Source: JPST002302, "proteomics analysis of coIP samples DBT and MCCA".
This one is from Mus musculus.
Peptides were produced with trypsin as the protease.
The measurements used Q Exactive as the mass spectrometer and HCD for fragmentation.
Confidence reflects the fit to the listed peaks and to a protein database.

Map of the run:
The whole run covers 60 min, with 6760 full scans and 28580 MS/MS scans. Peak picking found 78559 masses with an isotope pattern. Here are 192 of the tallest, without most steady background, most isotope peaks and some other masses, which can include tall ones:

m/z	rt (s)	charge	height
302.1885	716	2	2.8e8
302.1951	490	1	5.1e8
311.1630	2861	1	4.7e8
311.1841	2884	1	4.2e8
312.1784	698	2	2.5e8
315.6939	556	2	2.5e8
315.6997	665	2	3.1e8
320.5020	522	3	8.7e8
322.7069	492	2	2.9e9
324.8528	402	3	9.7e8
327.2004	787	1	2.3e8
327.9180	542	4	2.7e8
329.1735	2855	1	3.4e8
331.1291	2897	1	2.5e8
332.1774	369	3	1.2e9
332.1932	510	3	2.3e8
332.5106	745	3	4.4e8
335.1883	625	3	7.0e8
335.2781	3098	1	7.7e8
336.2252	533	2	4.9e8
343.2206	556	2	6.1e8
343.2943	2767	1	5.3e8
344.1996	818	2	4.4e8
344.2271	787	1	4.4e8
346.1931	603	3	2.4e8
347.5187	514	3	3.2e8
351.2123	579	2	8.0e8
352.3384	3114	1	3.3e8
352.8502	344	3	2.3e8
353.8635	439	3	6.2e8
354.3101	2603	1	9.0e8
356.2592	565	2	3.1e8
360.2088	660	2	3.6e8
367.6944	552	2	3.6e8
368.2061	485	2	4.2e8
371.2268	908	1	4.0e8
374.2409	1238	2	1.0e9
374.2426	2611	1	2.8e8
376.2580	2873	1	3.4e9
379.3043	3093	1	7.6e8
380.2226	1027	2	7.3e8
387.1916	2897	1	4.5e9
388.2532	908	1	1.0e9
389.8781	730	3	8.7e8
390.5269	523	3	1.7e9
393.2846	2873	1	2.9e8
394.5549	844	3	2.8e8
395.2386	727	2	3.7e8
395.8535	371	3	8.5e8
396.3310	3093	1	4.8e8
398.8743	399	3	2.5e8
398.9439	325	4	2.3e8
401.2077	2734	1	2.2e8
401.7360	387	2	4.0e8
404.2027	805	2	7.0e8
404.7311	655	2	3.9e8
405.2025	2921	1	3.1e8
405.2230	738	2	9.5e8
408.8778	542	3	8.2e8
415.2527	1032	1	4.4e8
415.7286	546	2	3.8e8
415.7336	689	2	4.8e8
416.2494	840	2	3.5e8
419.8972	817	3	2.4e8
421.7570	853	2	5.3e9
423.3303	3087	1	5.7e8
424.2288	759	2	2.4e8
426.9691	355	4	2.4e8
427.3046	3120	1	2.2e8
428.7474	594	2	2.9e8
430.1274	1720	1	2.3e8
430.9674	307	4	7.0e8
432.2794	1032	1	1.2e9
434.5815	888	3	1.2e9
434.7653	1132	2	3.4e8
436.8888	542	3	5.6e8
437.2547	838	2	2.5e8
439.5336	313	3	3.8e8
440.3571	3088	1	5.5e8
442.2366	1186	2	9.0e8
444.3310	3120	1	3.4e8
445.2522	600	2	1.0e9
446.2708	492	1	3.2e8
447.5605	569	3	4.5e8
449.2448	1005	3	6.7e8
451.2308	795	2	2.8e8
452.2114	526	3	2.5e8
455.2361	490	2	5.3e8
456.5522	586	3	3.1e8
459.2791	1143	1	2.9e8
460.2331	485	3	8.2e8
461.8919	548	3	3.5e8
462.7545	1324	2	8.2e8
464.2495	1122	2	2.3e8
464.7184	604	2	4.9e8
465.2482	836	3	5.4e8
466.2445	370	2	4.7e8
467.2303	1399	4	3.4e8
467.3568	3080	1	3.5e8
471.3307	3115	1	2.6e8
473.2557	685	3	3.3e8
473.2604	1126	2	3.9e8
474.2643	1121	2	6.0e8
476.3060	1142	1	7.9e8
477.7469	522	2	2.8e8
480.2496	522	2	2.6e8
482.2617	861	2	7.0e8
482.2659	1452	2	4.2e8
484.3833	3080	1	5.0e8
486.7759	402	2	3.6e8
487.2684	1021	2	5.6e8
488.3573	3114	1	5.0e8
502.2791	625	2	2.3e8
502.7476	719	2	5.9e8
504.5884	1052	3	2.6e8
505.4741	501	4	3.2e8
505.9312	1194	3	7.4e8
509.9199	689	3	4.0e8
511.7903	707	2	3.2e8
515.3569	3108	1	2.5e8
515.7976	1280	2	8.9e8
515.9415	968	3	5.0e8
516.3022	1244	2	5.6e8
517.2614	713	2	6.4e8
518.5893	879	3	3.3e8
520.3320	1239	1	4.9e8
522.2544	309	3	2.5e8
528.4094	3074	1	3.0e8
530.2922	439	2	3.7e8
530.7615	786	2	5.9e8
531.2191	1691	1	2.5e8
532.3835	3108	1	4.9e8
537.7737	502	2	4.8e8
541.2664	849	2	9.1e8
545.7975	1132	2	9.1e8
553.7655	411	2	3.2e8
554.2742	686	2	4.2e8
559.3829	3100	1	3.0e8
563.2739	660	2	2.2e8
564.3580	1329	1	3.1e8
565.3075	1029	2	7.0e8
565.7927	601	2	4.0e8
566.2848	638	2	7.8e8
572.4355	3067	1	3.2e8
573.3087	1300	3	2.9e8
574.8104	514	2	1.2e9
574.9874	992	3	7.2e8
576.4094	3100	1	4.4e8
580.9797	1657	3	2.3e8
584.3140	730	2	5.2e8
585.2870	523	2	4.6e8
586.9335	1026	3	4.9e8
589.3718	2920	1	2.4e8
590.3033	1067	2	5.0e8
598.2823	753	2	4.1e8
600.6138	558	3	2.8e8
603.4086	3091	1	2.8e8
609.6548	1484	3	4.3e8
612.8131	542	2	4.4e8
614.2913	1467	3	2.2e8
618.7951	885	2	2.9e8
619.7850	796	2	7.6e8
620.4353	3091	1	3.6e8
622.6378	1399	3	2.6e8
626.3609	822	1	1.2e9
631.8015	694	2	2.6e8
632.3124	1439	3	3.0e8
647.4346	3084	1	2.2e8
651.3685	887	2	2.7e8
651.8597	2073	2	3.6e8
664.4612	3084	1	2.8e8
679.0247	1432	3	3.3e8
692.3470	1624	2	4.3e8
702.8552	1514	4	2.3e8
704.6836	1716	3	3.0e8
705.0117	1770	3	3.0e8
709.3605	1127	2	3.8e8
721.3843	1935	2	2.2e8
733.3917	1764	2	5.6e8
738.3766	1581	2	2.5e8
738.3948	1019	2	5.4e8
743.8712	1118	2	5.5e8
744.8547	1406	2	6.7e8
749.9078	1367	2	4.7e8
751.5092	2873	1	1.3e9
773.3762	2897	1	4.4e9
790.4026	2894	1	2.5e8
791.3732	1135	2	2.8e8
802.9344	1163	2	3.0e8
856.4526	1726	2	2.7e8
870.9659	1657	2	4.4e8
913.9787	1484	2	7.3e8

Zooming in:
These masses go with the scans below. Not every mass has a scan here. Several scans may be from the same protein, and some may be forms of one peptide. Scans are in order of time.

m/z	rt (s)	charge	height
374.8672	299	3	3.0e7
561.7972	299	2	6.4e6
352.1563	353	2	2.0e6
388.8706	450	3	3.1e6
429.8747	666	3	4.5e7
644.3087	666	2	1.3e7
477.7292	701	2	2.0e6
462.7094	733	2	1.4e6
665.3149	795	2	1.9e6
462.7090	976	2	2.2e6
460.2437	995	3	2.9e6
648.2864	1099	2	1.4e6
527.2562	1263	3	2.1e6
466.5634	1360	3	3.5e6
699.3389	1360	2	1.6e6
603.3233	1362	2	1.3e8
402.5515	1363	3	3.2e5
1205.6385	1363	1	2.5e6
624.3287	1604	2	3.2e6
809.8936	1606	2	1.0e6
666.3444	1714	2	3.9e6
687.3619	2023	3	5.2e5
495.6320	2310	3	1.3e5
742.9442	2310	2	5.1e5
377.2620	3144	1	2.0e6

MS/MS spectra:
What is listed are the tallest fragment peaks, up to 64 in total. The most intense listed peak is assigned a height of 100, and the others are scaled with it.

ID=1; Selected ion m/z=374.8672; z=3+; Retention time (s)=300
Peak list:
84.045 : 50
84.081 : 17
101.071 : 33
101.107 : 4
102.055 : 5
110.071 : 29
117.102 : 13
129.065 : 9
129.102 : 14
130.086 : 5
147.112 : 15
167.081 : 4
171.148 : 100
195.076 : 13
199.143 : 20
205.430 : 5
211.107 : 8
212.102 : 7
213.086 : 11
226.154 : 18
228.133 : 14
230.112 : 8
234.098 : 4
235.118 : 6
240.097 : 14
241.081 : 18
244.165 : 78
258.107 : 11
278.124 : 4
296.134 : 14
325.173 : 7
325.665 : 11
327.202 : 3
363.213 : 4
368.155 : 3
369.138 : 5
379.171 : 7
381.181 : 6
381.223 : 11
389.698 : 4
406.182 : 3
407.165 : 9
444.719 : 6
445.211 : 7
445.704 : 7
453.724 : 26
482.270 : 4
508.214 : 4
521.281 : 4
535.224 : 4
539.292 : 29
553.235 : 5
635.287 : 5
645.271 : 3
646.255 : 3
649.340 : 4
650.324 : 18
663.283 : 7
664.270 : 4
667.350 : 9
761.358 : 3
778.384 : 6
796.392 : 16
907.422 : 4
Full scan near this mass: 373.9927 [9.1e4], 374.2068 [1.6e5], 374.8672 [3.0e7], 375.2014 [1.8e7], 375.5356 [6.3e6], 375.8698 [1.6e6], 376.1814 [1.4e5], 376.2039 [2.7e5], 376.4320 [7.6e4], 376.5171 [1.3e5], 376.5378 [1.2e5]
Fragment matches:
147.112: y1
244.165: y2
381.223: y3
482.270: y4
539.292: y5
667.350: y6
796.392: y7
199.143: b2
327.202: b3
129.102: y1-H2O
130.086: y1-NH3
226.154: y2-H2O
363.213: y3-H2O
521.281: y5-H2O
649.340: y6-H2O
650.324: y6-NH3
325.173: y6-H2O(2+)
325.665: y6-NH3(2+)
778.384: y7-H2O
389.698: y7-H2O(2+)
907.422: y8-NH3
453.724: y8-H2O(2+)
171.148: a2
228.133: int. VQ
230.112: int. QE-CO
235.118: int. HP
240.097: int. QE-H2O
258.107: int. QE
278.124: int. GTH-H2O
296.134: int. GTH
84.045: imm. E-H2O
84.081: imm. K-NH3
101.071: imm. Q
101.107: imm. K
102.055: imm. E
110.071: imm. H
Plausible peptides: {"VVQEQGTHPK": "firm, 99%"}

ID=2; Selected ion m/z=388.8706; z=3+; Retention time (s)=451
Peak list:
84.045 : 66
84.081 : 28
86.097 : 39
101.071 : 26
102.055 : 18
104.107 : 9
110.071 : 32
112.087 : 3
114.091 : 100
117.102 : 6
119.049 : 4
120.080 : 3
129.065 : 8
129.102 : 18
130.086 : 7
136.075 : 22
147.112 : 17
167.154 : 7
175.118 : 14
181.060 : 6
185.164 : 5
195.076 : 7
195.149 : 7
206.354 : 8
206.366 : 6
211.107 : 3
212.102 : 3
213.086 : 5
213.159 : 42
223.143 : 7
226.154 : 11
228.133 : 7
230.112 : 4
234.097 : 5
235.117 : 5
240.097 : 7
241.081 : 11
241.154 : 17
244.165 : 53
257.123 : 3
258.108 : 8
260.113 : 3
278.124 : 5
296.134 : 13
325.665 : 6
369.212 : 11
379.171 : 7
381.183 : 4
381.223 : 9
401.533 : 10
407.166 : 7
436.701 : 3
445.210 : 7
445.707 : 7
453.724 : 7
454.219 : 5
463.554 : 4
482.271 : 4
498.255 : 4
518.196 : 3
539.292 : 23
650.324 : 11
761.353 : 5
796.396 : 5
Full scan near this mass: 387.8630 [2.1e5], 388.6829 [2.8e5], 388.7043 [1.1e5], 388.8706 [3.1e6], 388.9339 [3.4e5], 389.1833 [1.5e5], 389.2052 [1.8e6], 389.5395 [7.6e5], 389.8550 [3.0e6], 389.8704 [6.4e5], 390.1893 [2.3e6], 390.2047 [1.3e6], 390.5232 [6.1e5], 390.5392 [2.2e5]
Relative to scan 1, the neutral mass is about 42.01 Da heavier. Shared peaks include that scan's y1, y2, y3, y4, y5 and y7. Moved by the same mass: scan 1's b2 to 241.154, b3 to 369.212.
Fragment matches:
147.112: y1
244.165: y2
381.223: y3
482.271: y4
539.292: y5
796.396: y7
241.154: b2
369.212: b3
498.255: b4
129.102: y1-H2O
130.086: y1-NH3
226.154: y2-H2O
650.324: y6-NH3
325.665: y6-NH3(2+)
453.724: y8-H2O(2+)
454.219: y8-NH3(2+)
223.143: b2-H2O
114.091: a1
213.159: a2
228.133: int. VQ
230.112: int. QE-CO
235.117: int. HP
240.097: int. QE-H2O
258.108: int. QE
278.124: int. GTH-H2O
296.134: int. GTH
84.045: imm. E-H2O
84.081: imm. K-NH3
101.071: imm. Q
102.055: imm. E
110.071: imm. H
Plausible peptides: {"[Acetyl]-VVQEQGTHPK": "good, 85%"}

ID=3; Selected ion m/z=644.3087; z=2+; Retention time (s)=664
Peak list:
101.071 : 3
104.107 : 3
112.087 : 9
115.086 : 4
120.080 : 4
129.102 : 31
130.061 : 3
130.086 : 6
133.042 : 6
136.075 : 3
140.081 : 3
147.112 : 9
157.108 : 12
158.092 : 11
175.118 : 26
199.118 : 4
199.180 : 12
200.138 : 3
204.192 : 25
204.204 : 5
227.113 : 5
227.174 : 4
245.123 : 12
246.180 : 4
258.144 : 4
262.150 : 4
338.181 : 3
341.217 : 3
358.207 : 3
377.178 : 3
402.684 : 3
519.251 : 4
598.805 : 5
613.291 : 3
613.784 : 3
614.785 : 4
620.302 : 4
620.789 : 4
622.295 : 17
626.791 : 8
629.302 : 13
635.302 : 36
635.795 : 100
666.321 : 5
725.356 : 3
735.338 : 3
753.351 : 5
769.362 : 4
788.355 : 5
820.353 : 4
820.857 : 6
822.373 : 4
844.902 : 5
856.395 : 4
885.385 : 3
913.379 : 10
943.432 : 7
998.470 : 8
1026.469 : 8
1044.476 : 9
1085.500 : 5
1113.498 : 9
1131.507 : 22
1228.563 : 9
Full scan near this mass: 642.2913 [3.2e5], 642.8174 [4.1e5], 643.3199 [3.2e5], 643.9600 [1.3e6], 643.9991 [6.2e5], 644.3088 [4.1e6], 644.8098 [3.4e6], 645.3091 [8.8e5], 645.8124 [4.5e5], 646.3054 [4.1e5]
Fragment matches:
175.118: y1
262.150: y2
622.295: y5
769.362: y6
856.395: y7
943.432: y8
1044.476: y9
1131.507: y10
519.251: b5
666.321: b6
753.351: b7
377.178: b7(2+)
913.379: b8
1026.469: b9
1113.498: b10
157.108: y1-H2O
158.092: y1-NH3
245.123: y2-NH3
358.207: y3-NH3
227.113: b2-NH3
735.338: b7-H2O
725.356: a7
885.385: a8
998.470: a9
1085.500: a10
635.302: parent-H2O(2+)
635.795: parent-NH3(2+)
112.087: imm. R-NH3
120.080: imm. F
133.042: imm. C(cam)
Plausible peptides: {"RSTSSFSC[Carbamidomethyl]LSR": "firm, 99%"}

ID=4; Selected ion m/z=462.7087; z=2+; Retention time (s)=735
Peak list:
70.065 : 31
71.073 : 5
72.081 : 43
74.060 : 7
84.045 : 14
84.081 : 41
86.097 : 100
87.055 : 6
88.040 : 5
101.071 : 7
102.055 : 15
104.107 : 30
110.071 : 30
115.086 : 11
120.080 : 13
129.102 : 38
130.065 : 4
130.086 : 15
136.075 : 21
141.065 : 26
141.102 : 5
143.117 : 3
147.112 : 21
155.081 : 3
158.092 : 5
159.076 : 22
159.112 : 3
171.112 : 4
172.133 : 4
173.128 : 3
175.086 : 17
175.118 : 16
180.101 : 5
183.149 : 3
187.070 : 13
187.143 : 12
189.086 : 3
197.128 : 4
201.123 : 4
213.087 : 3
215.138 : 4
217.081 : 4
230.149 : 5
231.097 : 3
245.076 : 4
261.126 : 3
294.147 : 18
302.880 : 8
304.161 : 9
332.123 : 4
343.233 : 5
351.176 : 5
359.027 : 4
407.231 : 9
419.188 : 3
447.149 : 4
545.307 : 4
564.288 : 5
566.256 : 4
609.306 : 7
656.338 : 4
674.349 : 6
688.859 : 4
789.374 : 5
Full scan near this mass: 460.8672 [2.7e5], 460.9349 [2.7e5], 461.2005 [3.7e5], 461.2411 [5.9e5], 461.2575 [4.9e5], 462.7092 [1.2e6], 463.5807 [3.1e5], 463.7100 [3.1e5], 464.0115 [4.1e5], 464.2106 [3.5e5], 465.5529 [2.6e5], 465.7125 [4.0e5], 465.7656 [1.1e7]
Fragment matches:
147.112: y1
294.147: y2
407.231: y3
609.306: y4
187.070: b2
129.102: y1-H2O
130.086: y1-NH3
230.149: y2-CH4SO
343.233: y3-CH4SO
545.307: y4-CH4SO
674.349: y5-CH4SO
789.374: y6-CH4SO
159.076: a2
447.149: int. DEW[Oxidation]
84.045: imm. E-H2O
84.081: imm. K-NH3
86.097: imm. L/I
88.040: imm. D
102.055: imm. E
Plausible peptides: {"ADEW[Oxidation]LM[Oxidation]K": "fair, 75%"}

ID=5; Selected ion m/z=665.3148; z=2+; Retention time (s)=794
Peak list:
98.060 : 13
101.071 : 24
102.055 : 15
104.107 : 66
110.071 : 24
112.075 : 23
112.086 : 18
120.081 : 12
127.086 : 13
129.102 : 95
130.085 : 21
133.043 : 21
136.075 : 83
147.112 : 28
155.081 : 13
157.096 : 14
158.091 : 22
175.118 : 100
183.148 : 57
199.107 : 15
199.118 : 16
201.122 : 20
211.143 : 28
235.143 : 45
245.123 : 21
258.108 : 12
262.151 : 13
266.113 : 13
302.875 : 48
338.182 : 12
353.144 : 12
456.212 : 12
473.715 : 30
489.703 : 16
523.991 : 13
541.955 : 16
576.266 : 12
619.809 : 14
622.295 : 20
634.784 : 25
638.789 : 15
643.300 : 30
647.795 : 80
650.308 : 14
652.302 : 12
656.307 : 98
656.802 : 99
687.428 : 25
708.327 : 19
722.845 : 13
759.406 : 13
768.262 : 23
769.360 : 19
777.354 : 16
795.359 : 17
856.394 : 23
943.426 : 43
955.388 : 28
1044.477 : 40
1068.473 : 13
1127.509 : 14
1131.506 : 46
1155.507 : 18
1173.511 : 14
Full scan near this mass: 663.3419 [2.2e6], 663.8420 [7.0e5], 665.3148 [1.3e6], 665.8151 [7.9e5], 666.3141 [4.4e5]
Against scan 3, this peptide measures about 42.01 Da heavier. Recurring here: scan 3's y1, y2, y5, y6, y7, y8, y9 and y10. Moved by the same mass: that scan's b6 to 708.327, b7 to 795.359, b8 to 955.388, b9 to 1068.473, b10 to 1155.507.
Fragment matches:
175.118: y1
262.151: y2
622.295: y5
769.360: y6
856.394: y7
943.426: y8
1044.477: y9
1131.506: y10
199.118: b1
708.327: b6
795.359: b7
955.388: b8
1068.473: b9
1155.507: b10
158.091: y1-NH3
245.123: y2-NH3
777.354: b7-H2O
1127.509: a10
656.307: parent-H2O(2+)
656.802: parent-NH3(2+)
112.086: imm. R-NH3
120.081: imm. F
133.043: imm. C(cam)
Plausible peptides: {"[Acetyl]-RSTSSFSC[Carbamidomethyl]LSR": "good, 85%"}

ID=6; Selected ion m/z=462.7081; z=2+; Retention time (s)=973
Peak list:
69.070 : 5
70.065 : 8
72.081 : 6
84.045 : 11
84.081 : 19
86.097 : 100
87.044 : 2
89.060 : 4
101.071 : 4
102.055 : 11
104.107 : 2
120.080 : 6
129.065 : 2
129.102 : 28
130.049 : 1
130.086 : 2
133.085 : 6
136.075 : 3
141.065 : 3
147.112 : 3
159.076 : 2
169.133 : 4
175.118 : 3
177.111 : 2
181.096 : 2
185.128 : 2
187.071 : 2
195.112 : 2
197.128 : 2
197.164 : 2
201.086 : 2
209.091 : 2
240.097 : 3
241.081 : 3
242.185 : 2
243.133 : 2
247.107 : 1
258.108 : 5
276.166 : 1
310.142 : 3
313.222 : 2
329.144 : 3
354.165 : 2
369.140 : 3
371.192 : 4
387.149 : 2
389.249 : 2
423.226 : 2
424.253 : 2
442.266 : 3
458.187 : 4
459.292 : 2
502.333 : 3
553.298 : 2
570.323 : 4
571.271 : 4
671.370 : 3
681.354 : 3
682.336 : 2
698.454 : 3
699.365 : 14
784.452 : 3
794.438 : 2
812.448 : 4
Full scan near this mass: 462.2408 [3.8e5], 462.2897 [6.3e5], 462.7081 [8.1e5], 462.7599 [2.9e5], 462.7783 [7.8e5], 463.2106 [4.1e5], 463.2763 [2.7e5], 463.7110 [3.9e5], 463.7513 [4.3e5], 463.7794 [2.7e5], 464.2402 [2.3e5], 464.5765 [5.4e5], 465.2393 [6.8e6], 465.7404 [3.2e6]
Fragment matches:
147.112: y1
310.142: y2
423.226: y3
187.071: b2
129.102: y1-H2O
130.086: y1-NH3
159.076: a2
84.045: imm. E-H2O
84.081: imm. K-NH3
86.097: imm. L/I
102.055: imm. E
Plausible peptides: {"ADEWLM[Dioxidation]K": "speculative, 35%"}

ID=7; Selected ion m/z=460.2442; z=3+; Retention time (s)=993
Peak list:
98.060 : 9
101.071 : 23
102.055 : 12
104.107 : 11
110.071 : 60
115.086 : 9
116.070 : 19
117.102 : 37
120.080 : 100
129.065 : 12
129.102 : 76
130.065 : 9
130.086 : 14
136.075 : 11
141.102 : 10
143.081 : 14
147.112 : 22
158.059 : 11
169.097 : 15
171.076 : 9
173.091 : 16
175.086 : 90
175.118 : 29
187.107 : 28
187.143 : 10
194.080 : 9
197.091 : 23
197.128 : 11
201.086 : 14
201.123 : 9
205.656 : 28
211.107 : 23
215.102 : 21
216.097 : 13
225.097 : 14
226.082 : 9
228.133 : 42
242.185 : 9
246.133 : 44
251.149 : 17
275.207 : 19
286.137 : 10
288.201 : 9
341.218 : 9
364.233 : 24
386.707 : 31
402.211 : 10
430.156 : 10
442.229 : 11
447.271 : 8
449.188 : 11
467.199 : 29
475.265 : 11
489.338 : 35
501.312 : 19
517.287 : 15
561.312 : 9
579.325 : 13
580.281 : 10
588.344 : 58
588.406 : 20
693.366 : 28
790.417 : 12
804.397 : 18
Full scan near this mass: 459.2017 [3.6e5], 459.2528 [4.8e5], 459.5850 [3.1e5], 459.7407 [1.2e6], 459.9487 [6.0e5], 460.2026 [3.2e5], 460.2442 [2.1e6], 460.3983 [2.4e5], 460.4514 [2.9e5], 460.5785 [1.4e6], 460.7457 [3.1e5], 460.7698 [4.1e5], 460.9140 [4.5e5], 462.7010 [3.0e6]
Fragment matches:
147.112: y1
275.207: y2
489.338: y4
588.406: y5
215.102: b2
286.137: b3
129.102: y1-H2O
130.086: y1-NH3
197.091: b2-H2O
116.070: a1
187.107: a2
430.156: int. AEND
102.055: imm. E
120.080: imm. F
Plausible peptides: {"[Acetyl]-TAAENDFVTLKK": "fair, 70%"}

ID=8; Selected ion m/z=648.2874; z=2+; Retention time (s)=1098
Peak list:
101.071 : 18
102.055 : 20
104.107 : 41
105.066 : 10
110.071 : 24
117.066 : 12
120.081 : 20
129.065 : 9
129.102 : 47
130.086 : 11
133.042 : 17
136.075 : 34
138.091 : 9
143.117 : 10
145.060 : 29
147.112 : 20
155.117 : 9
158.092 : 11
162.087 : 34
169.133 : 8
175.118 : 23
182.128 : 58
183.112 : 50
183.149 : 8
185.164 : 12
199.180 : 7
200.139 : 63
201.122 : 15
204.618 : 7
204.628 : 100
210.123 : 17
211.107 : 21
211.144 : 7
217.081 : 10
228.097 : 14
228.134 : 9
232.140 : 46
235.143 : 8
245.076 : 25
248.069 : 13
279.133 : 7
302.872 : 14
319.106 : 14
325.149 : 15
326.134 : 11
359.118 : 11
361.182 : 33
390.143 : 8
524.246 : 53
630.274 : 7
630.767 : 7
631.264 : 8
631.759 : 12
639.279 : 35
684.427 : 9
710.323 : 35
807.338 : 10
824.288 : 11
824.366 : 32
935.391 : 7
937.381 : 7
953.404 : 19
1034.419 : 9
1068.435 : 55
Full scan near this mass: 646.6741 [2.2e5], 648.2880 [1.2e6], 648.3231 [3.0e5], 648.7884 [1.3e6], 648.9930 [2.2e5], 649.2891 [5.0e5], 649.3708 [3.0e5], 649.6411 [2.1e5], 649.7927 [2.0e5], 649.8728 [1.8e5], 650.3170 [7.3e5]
Fragment matches:
175.118: y1
232.140: y2
361.182: y3
524.246: y4
710.323: y5
824.366: y6
953.404: y7
1068.435: y8
228.134: b2
935.391: b7
158.092: y1-NH3
807.338: y6-NH3
210.123: b2-H2O
211.107: b2-NH3
325.149: b3-H2O
326.134: b3-NH3
101.071: a1
200.139: a2
639.279: parent-H2O(2+)
217.081: int. DE-CO
245.076: int. DE
359.118: int. DEN
102.055: imm. E
136.075: imm. Y
Plausible peptides: {"QVDENWYEGR": "firm, 99%"}

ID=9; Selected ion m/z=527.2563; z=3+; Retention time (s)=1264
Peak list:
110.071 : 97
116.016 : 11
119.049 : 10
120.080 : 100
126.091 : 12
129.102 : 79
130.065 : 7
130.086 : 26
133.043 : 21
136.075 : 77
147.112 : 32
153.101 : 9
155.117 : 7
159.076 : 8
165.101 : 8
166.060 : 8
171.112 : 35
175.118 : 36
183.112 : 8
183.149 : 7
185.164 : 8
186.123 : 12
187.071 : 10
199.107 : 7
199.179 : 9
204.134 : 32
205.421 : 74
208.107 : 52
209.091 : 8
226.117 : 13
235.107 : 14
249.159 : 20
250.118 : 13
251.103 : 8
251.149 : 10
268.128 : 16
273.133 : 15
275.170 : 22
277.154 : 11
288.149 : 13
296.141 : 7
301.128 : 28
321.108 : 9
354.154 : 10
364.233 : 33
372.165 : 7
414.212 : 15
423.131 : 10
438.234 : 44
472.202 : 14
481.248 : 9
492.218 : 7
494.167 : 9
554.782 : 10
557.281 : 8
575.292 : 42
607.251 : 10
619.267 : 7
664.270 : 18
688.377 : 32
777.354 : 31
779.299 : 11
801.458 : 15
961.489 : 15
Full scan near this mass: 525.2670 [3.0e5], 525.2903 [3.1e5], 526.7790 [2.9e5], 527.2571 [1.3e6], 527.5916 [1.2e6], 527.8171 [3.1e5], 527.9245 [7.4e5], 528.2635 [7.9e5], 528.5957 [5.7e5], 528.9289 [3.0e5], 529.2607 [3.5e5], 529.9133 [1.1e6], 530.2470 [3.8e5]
Fragment matches:
147.112: y1
204.134: y2
275.170: y3
438.234: y4
575.292: y5
288.149: y5(2+)
688.377: y6
801.458: y7
961.489: y8
481.248: y8(2+)
554.782: y9(2+)
472.202: b4
619.267: b5
779.299: b6
129.102: y1-H2O
130.086: y1-NH3
186.123: y2-H2O
268.128: b2-H2O
159.076: int. AD-CO
187.071: int. AD
235.107: int. YA
251.149: int. IH
273.133: int. HY-CO
301.128: int. HY
364.233: int. IIH
372.165: int. HYA
414.212: int. IHY
423.131: int. DFC[Carbamidomethyl]
494.167: int. ADFC[Carbamidomethyl]
110.071: imm. H
120.080: imm. F
133.043: imm. C(cam)
136.075: imm. Y
Plausible peptides: {"[Acetyl]-DKADFC[Carbamidomethyl]IIHYAGK": "fair, 80%"}

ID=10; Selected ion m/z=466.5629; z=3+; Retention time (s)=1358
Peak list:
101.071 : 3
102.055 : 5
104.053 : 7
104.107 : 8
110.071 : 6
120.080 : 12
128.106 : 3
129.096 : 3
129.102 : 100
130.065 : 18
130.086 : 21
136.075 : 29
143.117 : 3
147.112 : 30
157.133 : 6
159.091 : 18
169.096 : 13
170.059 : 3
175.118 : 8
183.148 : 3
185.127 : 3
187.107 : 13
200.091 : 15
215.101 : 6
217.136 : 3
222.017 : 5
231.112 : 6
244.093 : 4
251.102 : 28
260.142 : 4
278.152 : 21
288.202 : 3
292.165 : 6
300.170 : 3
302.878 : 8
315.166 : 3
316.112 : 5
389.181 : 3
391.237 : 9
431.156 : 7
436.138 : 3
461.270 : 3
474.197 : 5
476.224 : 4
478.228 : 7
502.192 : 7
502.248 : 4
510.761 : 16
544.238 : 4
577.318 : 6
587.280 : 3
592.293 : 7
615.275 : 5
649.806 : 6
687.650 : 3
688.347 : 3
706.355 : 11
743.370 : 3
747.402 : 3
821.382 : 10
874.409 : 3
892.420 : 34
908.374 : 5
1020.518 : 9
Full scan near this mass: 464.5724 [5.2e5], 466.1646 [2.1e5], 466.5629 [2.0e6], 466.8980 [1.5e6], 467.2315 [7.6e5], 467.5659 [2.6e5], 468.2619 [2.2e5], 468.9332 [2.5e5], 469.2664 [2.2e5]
Fragment matches:
147.112: y1
278.152: y2
391.237: y3
577.318: y4
706.355: y5
892.420: y7
1020.518: y8
510.761: y8(2+)
592.293: y9(2+)
649.806: y10(2+)
215.101: b2
129.102: y1-H2O
130.086: y1-NH3
260.142: y2-H2O
688.347: y5-H2O
874.409: y7-H2O
502.248: y8-NH3(2+)
187.107: a2
292.165: int. YK
300.170: int. WL
315.166: int. KAD
316.112: int. ADE
431.156: int. DEW
478.228: int. DYKA
502.192: int. ADEW
544.238: int. DEWL
102.055: imm. E
104.053: imm. M
136.075: imm. Y
159.091: imm. W
Plausible peptides: {"VDYKADEWLMK": "firm, 99%"}

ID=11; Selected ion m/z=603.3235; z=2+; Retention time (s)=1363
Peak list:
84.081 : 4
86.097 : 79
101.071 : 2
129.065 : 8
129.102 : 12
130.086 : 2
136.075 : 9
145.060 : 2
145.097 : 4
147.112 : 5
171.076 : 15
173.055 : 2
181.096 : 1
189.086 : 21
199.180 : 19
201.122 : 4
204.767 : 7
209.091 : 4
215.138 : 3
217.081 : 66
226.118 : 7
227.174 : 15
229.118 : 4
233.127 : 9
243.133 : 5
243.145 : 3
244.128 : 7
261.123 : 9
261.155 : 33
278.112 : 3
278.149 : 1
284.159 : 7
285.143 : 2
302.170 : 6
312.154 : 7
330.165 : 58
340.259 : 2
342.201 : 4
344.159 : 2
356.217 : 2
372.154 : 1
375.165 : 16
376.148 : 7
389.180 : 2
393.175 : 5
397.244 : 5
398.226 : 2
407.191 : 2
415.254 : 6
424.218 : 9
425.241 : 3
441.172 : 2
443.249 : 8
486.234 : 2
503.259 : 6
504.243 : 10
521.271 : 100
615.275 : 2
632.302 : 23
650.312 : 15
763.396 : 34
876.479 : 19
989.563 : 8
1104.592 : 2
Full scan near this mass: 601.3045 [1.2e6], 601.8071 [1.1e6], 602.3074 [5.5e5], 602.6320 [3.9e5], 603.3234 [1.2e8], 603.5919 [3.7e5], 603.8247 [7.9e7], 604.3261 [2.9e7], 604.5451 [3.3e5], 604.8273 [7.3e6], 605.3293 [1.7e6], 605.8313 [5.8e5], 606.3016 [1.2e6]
Fragment matches:
147.112: y1
261.155: y2
424.218: y3
521.271: y4
650.312: y5
763.396: y6
876.479: y7
989.563: y8
1104.592: y9
217.081: b2
330.165: b3
443.249: b4
129.102: y1-H2O
130.086: y1-NH3
243.145: y2-H2O
244.128: y2-NH3
407.191: y3-NH3
503.259: y4-H2O
504.243: y4-NH3
632.302: y5-H2O
312.154: b3-H2O
425.241: b4-H2O
189.086: a2
302.170: a3
415.254: a4
199.180: int. LL-CO
201.122: int. DL-CO
215.138: int. LE-CO
227.174: int. LL
229.118: int. DL
233.127: int. PY-CO
243.133: int. LE
261.123: int. PY
278.112: int. YN
340.259: int. LLL
342.201: int. DLL
356.217: int. LLE
375.165: int. PYN
84.081: imm. K-NH3
86.097: imm. L/I
136.075: imm. Y
Plausible peptides: {"TDLLLEPYNK": "firm, 99%"}

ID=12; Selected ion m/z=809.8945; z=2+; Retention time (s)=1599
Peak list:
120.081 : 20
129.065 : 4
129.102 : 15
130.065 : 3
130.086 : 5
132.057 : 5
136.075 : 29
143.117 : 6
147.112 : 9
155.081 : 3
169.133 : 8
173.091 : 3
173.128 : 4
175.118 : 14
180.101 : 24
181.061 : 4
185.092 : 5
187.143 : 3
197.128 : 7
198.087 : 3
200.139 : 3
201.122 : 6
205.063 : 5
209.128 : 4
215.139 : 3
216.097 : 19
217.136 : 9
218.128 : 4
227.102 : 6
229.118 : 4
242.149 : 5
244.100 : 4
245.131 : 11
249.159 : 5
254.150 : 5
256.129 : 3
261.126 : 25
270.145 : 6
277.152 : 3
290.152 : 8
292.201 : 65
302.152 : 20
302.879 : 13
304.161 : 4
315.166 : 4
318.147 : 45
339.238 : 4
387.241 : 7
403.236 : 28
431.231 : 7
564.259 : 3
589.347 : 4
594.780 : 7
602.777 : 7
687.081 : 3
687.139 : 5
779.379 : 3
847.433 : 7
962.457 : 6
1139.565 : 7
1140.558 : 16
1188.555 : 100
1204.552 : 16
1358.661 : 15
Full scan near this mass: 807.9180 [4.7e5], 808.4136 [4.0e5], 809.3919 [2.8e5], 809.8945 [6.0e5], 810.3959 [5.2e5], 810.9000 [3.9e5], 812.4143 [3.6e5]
Fragment matches:
175.118: y1
589.347: y5
847.433: y7
962.457: y8
1188.555: y10
594.780: y10(2+)
1358.661: y12
261.126: b2
318.147: b3
431.231: b4
197.128: b2-CH4SO
254.150: b3-CH4SO
290.152: a3
403.236: a4
302.152: int. MGL
Plausible peptides: {"IM[Oxidation]GIPEDEQ[Deamidated]MGLLR": "good, 95%"}

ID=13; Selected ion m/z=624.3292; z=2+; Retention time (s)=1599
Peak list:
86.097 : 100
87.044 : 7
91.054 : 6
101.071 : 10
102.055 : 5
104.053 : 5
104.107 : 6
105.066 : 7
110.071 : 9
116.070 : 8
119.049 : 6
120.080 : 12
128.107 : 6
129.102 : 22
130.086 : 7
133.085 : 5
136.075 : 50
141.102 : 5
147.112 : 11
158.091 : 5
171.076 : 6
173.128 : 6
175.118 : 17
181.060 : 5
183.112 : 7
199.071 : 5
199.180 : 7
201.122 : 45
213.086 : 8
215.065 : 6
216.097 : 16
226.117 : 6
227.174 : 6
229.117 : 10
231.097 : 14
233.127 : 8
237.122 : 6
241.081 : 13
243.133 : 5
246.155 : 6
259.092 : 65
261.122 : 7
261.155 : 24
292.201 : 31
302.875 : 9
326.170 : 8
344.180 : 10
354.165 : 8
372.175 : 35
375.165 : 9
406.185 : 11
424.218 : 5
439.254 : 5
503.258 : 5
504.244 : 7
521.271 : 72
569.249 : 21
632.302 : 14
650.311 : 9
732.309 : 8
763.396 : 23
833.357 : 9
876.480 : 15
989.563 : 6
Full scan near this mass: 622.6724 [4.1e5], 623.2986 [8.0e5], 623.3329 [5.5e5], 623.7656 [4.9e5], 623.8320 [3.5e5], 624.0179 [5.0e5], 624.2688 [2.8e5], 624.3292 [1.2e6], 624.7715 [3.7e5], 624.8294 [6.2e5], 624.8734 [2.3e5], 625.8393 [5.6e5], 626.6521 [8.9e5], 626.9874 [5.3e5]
Against scan 11, this peptide measures about 42.01 Da heavier. The peaks in common include that scan's y1, y2, y3, y4, y5, y6, y7 and y8. Shifted by that mass: that scan's b2 to 259.092, b3 to 372.175.
Fragment matches:
147.112: y1
261.155: y2
424.218: y3
521.271: y4
650.311: y5
763.396: y6
876.480: y7
989.563: y8
259.092: b2
372.175: b3
129.102: y1-H2O
130.086: y1-NH3
503.258: y4-H2O
504.244: y4-NH3
632.302: y5-H2O
241.081: b2-H2O
354.165: b3-H2O
116.070: a1
231.097: a2
344.180: a3
199.180: int. LL-CO
201.122: int. DL-CO
227.174: int. LL
229.117: int. DL
233.127: int. PY-CO
243.133: int. LE
261.122: int. PY
375.165: int. PYN
86.097: imm. L/I
102.055: imm. E
136.075: imm. Y
Plausible peptides: {"[Acetyl]-TDLLLEPYNK": "good, 85%"}

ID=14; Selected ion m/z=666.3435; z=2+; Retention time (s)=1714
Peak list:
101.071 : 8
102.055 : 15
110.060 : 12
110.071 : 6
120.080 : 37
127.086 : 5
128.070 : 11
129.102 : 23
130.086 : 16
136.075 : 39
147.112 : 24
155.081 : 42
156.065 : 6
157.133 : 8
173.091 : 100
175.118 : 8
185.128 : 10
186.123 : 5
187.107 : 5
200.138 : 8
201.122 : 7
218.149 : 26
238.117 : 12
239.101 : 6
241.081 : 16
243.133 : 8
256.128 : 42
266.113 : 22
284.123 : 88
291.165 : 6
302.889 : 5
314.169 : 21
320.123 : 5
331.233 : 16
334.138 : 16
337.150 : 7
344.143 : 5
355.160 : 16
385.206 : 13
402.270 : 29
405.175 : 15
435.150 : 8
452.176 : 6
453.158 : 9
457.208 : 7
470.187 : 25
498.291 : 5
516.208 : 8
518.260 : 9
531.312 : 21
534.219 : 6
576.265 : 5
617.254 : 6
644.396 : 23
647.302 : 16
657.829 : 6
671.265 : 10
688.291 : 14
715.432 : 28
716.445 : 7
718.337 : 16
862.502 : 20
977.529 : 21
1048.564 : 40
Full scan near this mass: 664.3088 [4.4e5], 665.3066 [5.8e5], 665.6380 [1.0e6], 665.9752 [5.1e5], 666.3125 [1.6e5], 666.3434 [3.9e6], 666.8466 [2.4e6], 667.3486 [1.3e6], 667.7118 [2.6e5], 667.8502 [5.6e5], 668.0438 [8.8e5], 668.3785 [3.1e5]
Fragment matches:
147.112: y1
218.149: y2
331.233: y3
402.270: y4
531.312: y5
644.396: y6
715.432: y7
862.502: y8
977.529: y9
1048.564: y10
156.065: b1
284.123: b2
355.160: b3
470.187: b4
617.254: b5
688.291: b6
129.102: y1-H2O
130.086: y1-NH3
200.138: y2-H2O
201.122: y2-NH3
266.113: b2-H2O
337.150: b3-H2O
452.176: b4-H2O
453.158: b4-NH3
671.265: b6-NH3
128.070: a1
256.128: a2
657.829: parent-NH3(2+)
157.133: int. AI-CO
185.128: int. AI
243.133: int. IE
314.169: int. AIE
334.138: int. ADF
385.206: int. AIEA
405.175: int. ADFA
101.071: imm. Q
102.055: imm. E
120.080: imm. F
Plausible peptides: {"[Delta:H(2)C(2)]-EQADFAIEALAK": "fair, 70%", "[Delta:H(2)C(2)]-EQADFALEALAK": "speculative, 20%"}
I/L variants: identical fragment masses.

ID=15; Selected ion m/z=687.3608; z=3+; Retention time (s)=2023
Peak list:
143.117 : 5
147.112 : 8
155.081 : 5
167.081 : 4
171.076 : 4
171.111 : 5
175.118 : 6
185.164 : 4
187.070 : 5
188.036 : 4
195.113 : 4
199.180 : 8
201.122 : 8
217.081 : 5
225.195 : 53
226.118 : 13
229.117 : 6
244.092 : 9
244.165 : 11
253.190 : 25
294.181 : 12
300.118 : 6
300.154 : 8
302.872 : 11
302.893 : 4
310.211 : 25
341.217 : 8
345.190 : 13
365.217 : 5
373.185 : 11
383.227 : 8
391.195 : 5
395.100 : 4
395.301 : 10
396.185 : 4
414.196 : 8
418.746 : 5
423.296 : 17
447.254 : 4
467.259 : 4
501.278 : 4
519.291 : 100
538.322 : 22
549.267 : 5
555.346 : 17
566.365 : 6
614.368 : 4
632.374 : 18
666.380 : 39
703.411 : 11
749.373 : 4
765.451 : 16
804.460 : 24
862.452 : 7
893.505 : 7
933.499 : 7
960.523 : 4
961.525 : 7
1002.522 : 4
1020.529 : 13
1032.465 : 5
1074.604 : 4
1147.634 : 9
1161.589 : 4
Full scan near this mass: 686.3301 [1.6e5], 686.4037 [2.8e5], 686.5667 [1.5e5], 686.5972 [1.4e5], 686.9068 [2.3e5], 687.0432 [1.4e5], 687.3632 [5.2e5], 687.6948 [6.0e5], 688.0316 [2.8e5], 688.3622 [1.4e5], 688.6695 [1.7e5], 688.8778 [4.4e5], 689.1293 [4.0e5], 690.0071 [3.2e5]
Fragment matches:
147.112: y1
294.181: y2
365.217: y3
519.291: y5
632.374: y6
703.411: y7
804.460: y8
933.499: y9
1020.529: y10
253.190: b2
310.211: b3
423.296: b4
538.322: b5
666.380: b6
765.451: b7
893.505: b9
1002.522: y10-H2O
225.195: a2
395.301: a4
143.117: int. IG-CO
155.081: int. PG
171.111: int. IG
201.122: int. LD-CO
217.081: int. SE
226.118: int. PGA
229.117: int. LD
244.092: int. DQ
373.185: int. PGAF
383.227: int. TALP
414.196: int. GLDQ
Plausible peptides: {"[Delta:H(2)C(2)]-IIGLDQVAGM[Oxidation]SETALPGAFK": "good, 90%"}

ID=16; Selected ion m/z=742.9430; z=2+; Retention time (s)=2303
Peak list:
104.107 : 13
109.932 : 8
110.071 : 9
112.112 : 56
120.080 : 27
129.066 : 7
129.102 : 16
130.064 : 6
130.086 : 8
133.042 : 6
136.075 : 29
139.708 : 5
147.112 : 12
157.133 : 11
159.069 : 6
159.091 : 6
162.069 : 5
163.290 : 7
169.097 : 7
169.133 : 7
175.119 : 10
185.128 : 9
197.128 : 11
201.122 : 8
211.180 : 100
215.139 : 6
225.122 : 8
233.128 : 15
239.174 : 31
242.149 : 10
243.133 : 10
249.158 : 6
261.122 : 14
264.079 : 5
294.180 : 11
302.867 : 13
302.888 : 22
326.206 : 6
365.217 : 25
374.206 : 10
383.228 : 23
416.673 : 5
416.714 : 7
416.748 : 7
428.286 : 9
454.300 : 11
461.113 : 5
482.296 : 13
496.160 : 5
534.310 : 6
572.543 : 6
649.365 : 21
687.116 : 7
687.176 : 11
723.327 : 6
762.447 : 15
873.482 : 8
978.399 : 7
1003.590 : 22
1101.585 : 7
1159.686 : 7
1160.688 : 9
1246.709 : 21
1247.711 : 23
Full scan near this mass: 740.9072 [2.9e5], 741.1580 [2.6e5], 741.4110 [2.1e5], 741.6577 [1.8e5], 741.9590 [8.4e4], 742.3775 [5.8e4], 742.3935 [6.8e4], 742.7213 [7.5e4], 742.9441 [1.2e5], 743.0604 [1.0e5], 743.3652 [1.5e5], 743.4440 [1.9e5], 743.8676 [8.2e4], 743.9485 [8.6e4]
Fragment matches:
147.112: y1
294.180: y2
365.217: y3
649.365: y6
762.447: y7
1003.590: y9
1159.686: y11
1246.709: y12
239.174: b2
326.206: b3
383.228: b4
482.296: b5
129.102: y1-H2O
130.086: y1-NH3
873.482: y8-NH3
211.180: a2
454.300: a5
157.133: int. IA-CO
185.128: int. IA
201.122: int. IS
242.149: int. LQ
120.080: imm. F
1160.688: y11 isotope
1247.711: y12 isotope
Plausible peptides: {"[Delta:H(2)C(2)]-VISGVLQLGNIAFK": "good, 85%"}

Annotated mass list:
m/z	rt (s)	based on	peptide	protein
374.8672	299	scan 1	VVQEQGTHPK	Myh9
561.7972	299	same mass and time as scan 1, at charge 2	VVQEQGTHPK	Myh9
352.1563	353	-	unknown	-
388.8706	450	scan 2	[Acetyl]-VVQEQGTHPK	Myh9
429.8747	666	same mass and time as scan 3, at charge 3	RSTSSFSC[Carbamidomethyl]LSR	KRT2 of Homo sapiens (or a close relative), a contaminant
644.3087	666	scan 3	RSTSSFSC[Carbamidomethyl]LSR	KRT2 of Homo sapiens (or a close relative), a contaminant
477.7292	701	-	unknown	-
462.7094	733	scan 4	ADEW[Oxidation]LM[Oxidation]K (uncertain)	Myh9 (or a close relative), if the peptide is right
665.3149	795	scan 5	[Acetyl]-RSTSSFSC[Carbamidomethyl]LSR	KRT2 of Homo sapiens (or a close relative), a contaminant
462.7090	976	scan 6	ADEWLM[Dioxidation]K (only a guess)	Myh9 (or a close relative), if the peptide is right
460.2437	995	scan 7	[Acetyl]-TAAENDFVTLKK (uncertain)	KRT2 of Homo sapiens (or a close relative), a contaminant, if the peptide is right
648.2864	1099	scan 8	QVDENWYEGR	Sorbs1
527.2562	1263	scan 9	[Acetyl]-DKADFC[Carbamidomethyl]IIHYAGK (uncertain)	Myh9 (or a close relative), if the peptide is right
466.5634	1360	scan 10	VDYKADEWLMK	Myh9 (or a close relative)
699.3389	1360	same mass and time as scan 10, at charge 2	VDYKADEWLMK	Myh9 (or a close relative)
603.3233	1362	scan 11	TDLLLEPYNK	Myh9
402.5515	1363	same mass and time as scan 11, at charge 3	TDLLLEPYNK	Myh9
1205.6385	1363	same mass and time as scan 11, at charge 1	TDLLLEPYNK	Myh9
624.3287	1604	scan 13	[Acetyl]-TDLLLEPYNK	Myh9
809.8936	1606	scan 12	IM[Oxidation]GIPEDEQ[Deamidated]MGLLR	Myh9
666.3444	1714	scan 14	[Delta:H(2)C(2)]-EQADFAIEALAK (I or L uncertain)	Myh9 (or a close relative)
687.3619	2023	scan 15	[Delta:H(2)C(2)]-IIGLDQVAGM[Oxidation]SETALPGAFK	Myh9
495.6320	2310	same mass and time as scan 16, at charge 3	[Delta:H(2)C(2)]-VISGVLQLGNIAFK	Myh9
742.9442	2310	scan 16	[Delta:H(2)C(2)]-VISGVLQLGNIAFK	Myh9
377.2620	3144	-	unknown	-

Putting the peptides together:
- Scans 1, 2, 10, 11, 12, 13, 14, 15 and 16: 7 peptides of Myosin-9 (Myh9, Q8VDD5). These scans cover residues 290-299, 328-355, 408-419, 546-555, 577-587 and 618-637 of its 1960 residues. 2 of the peptides could also come from a close relative. Scans 4, 6 and 9 may belong here too.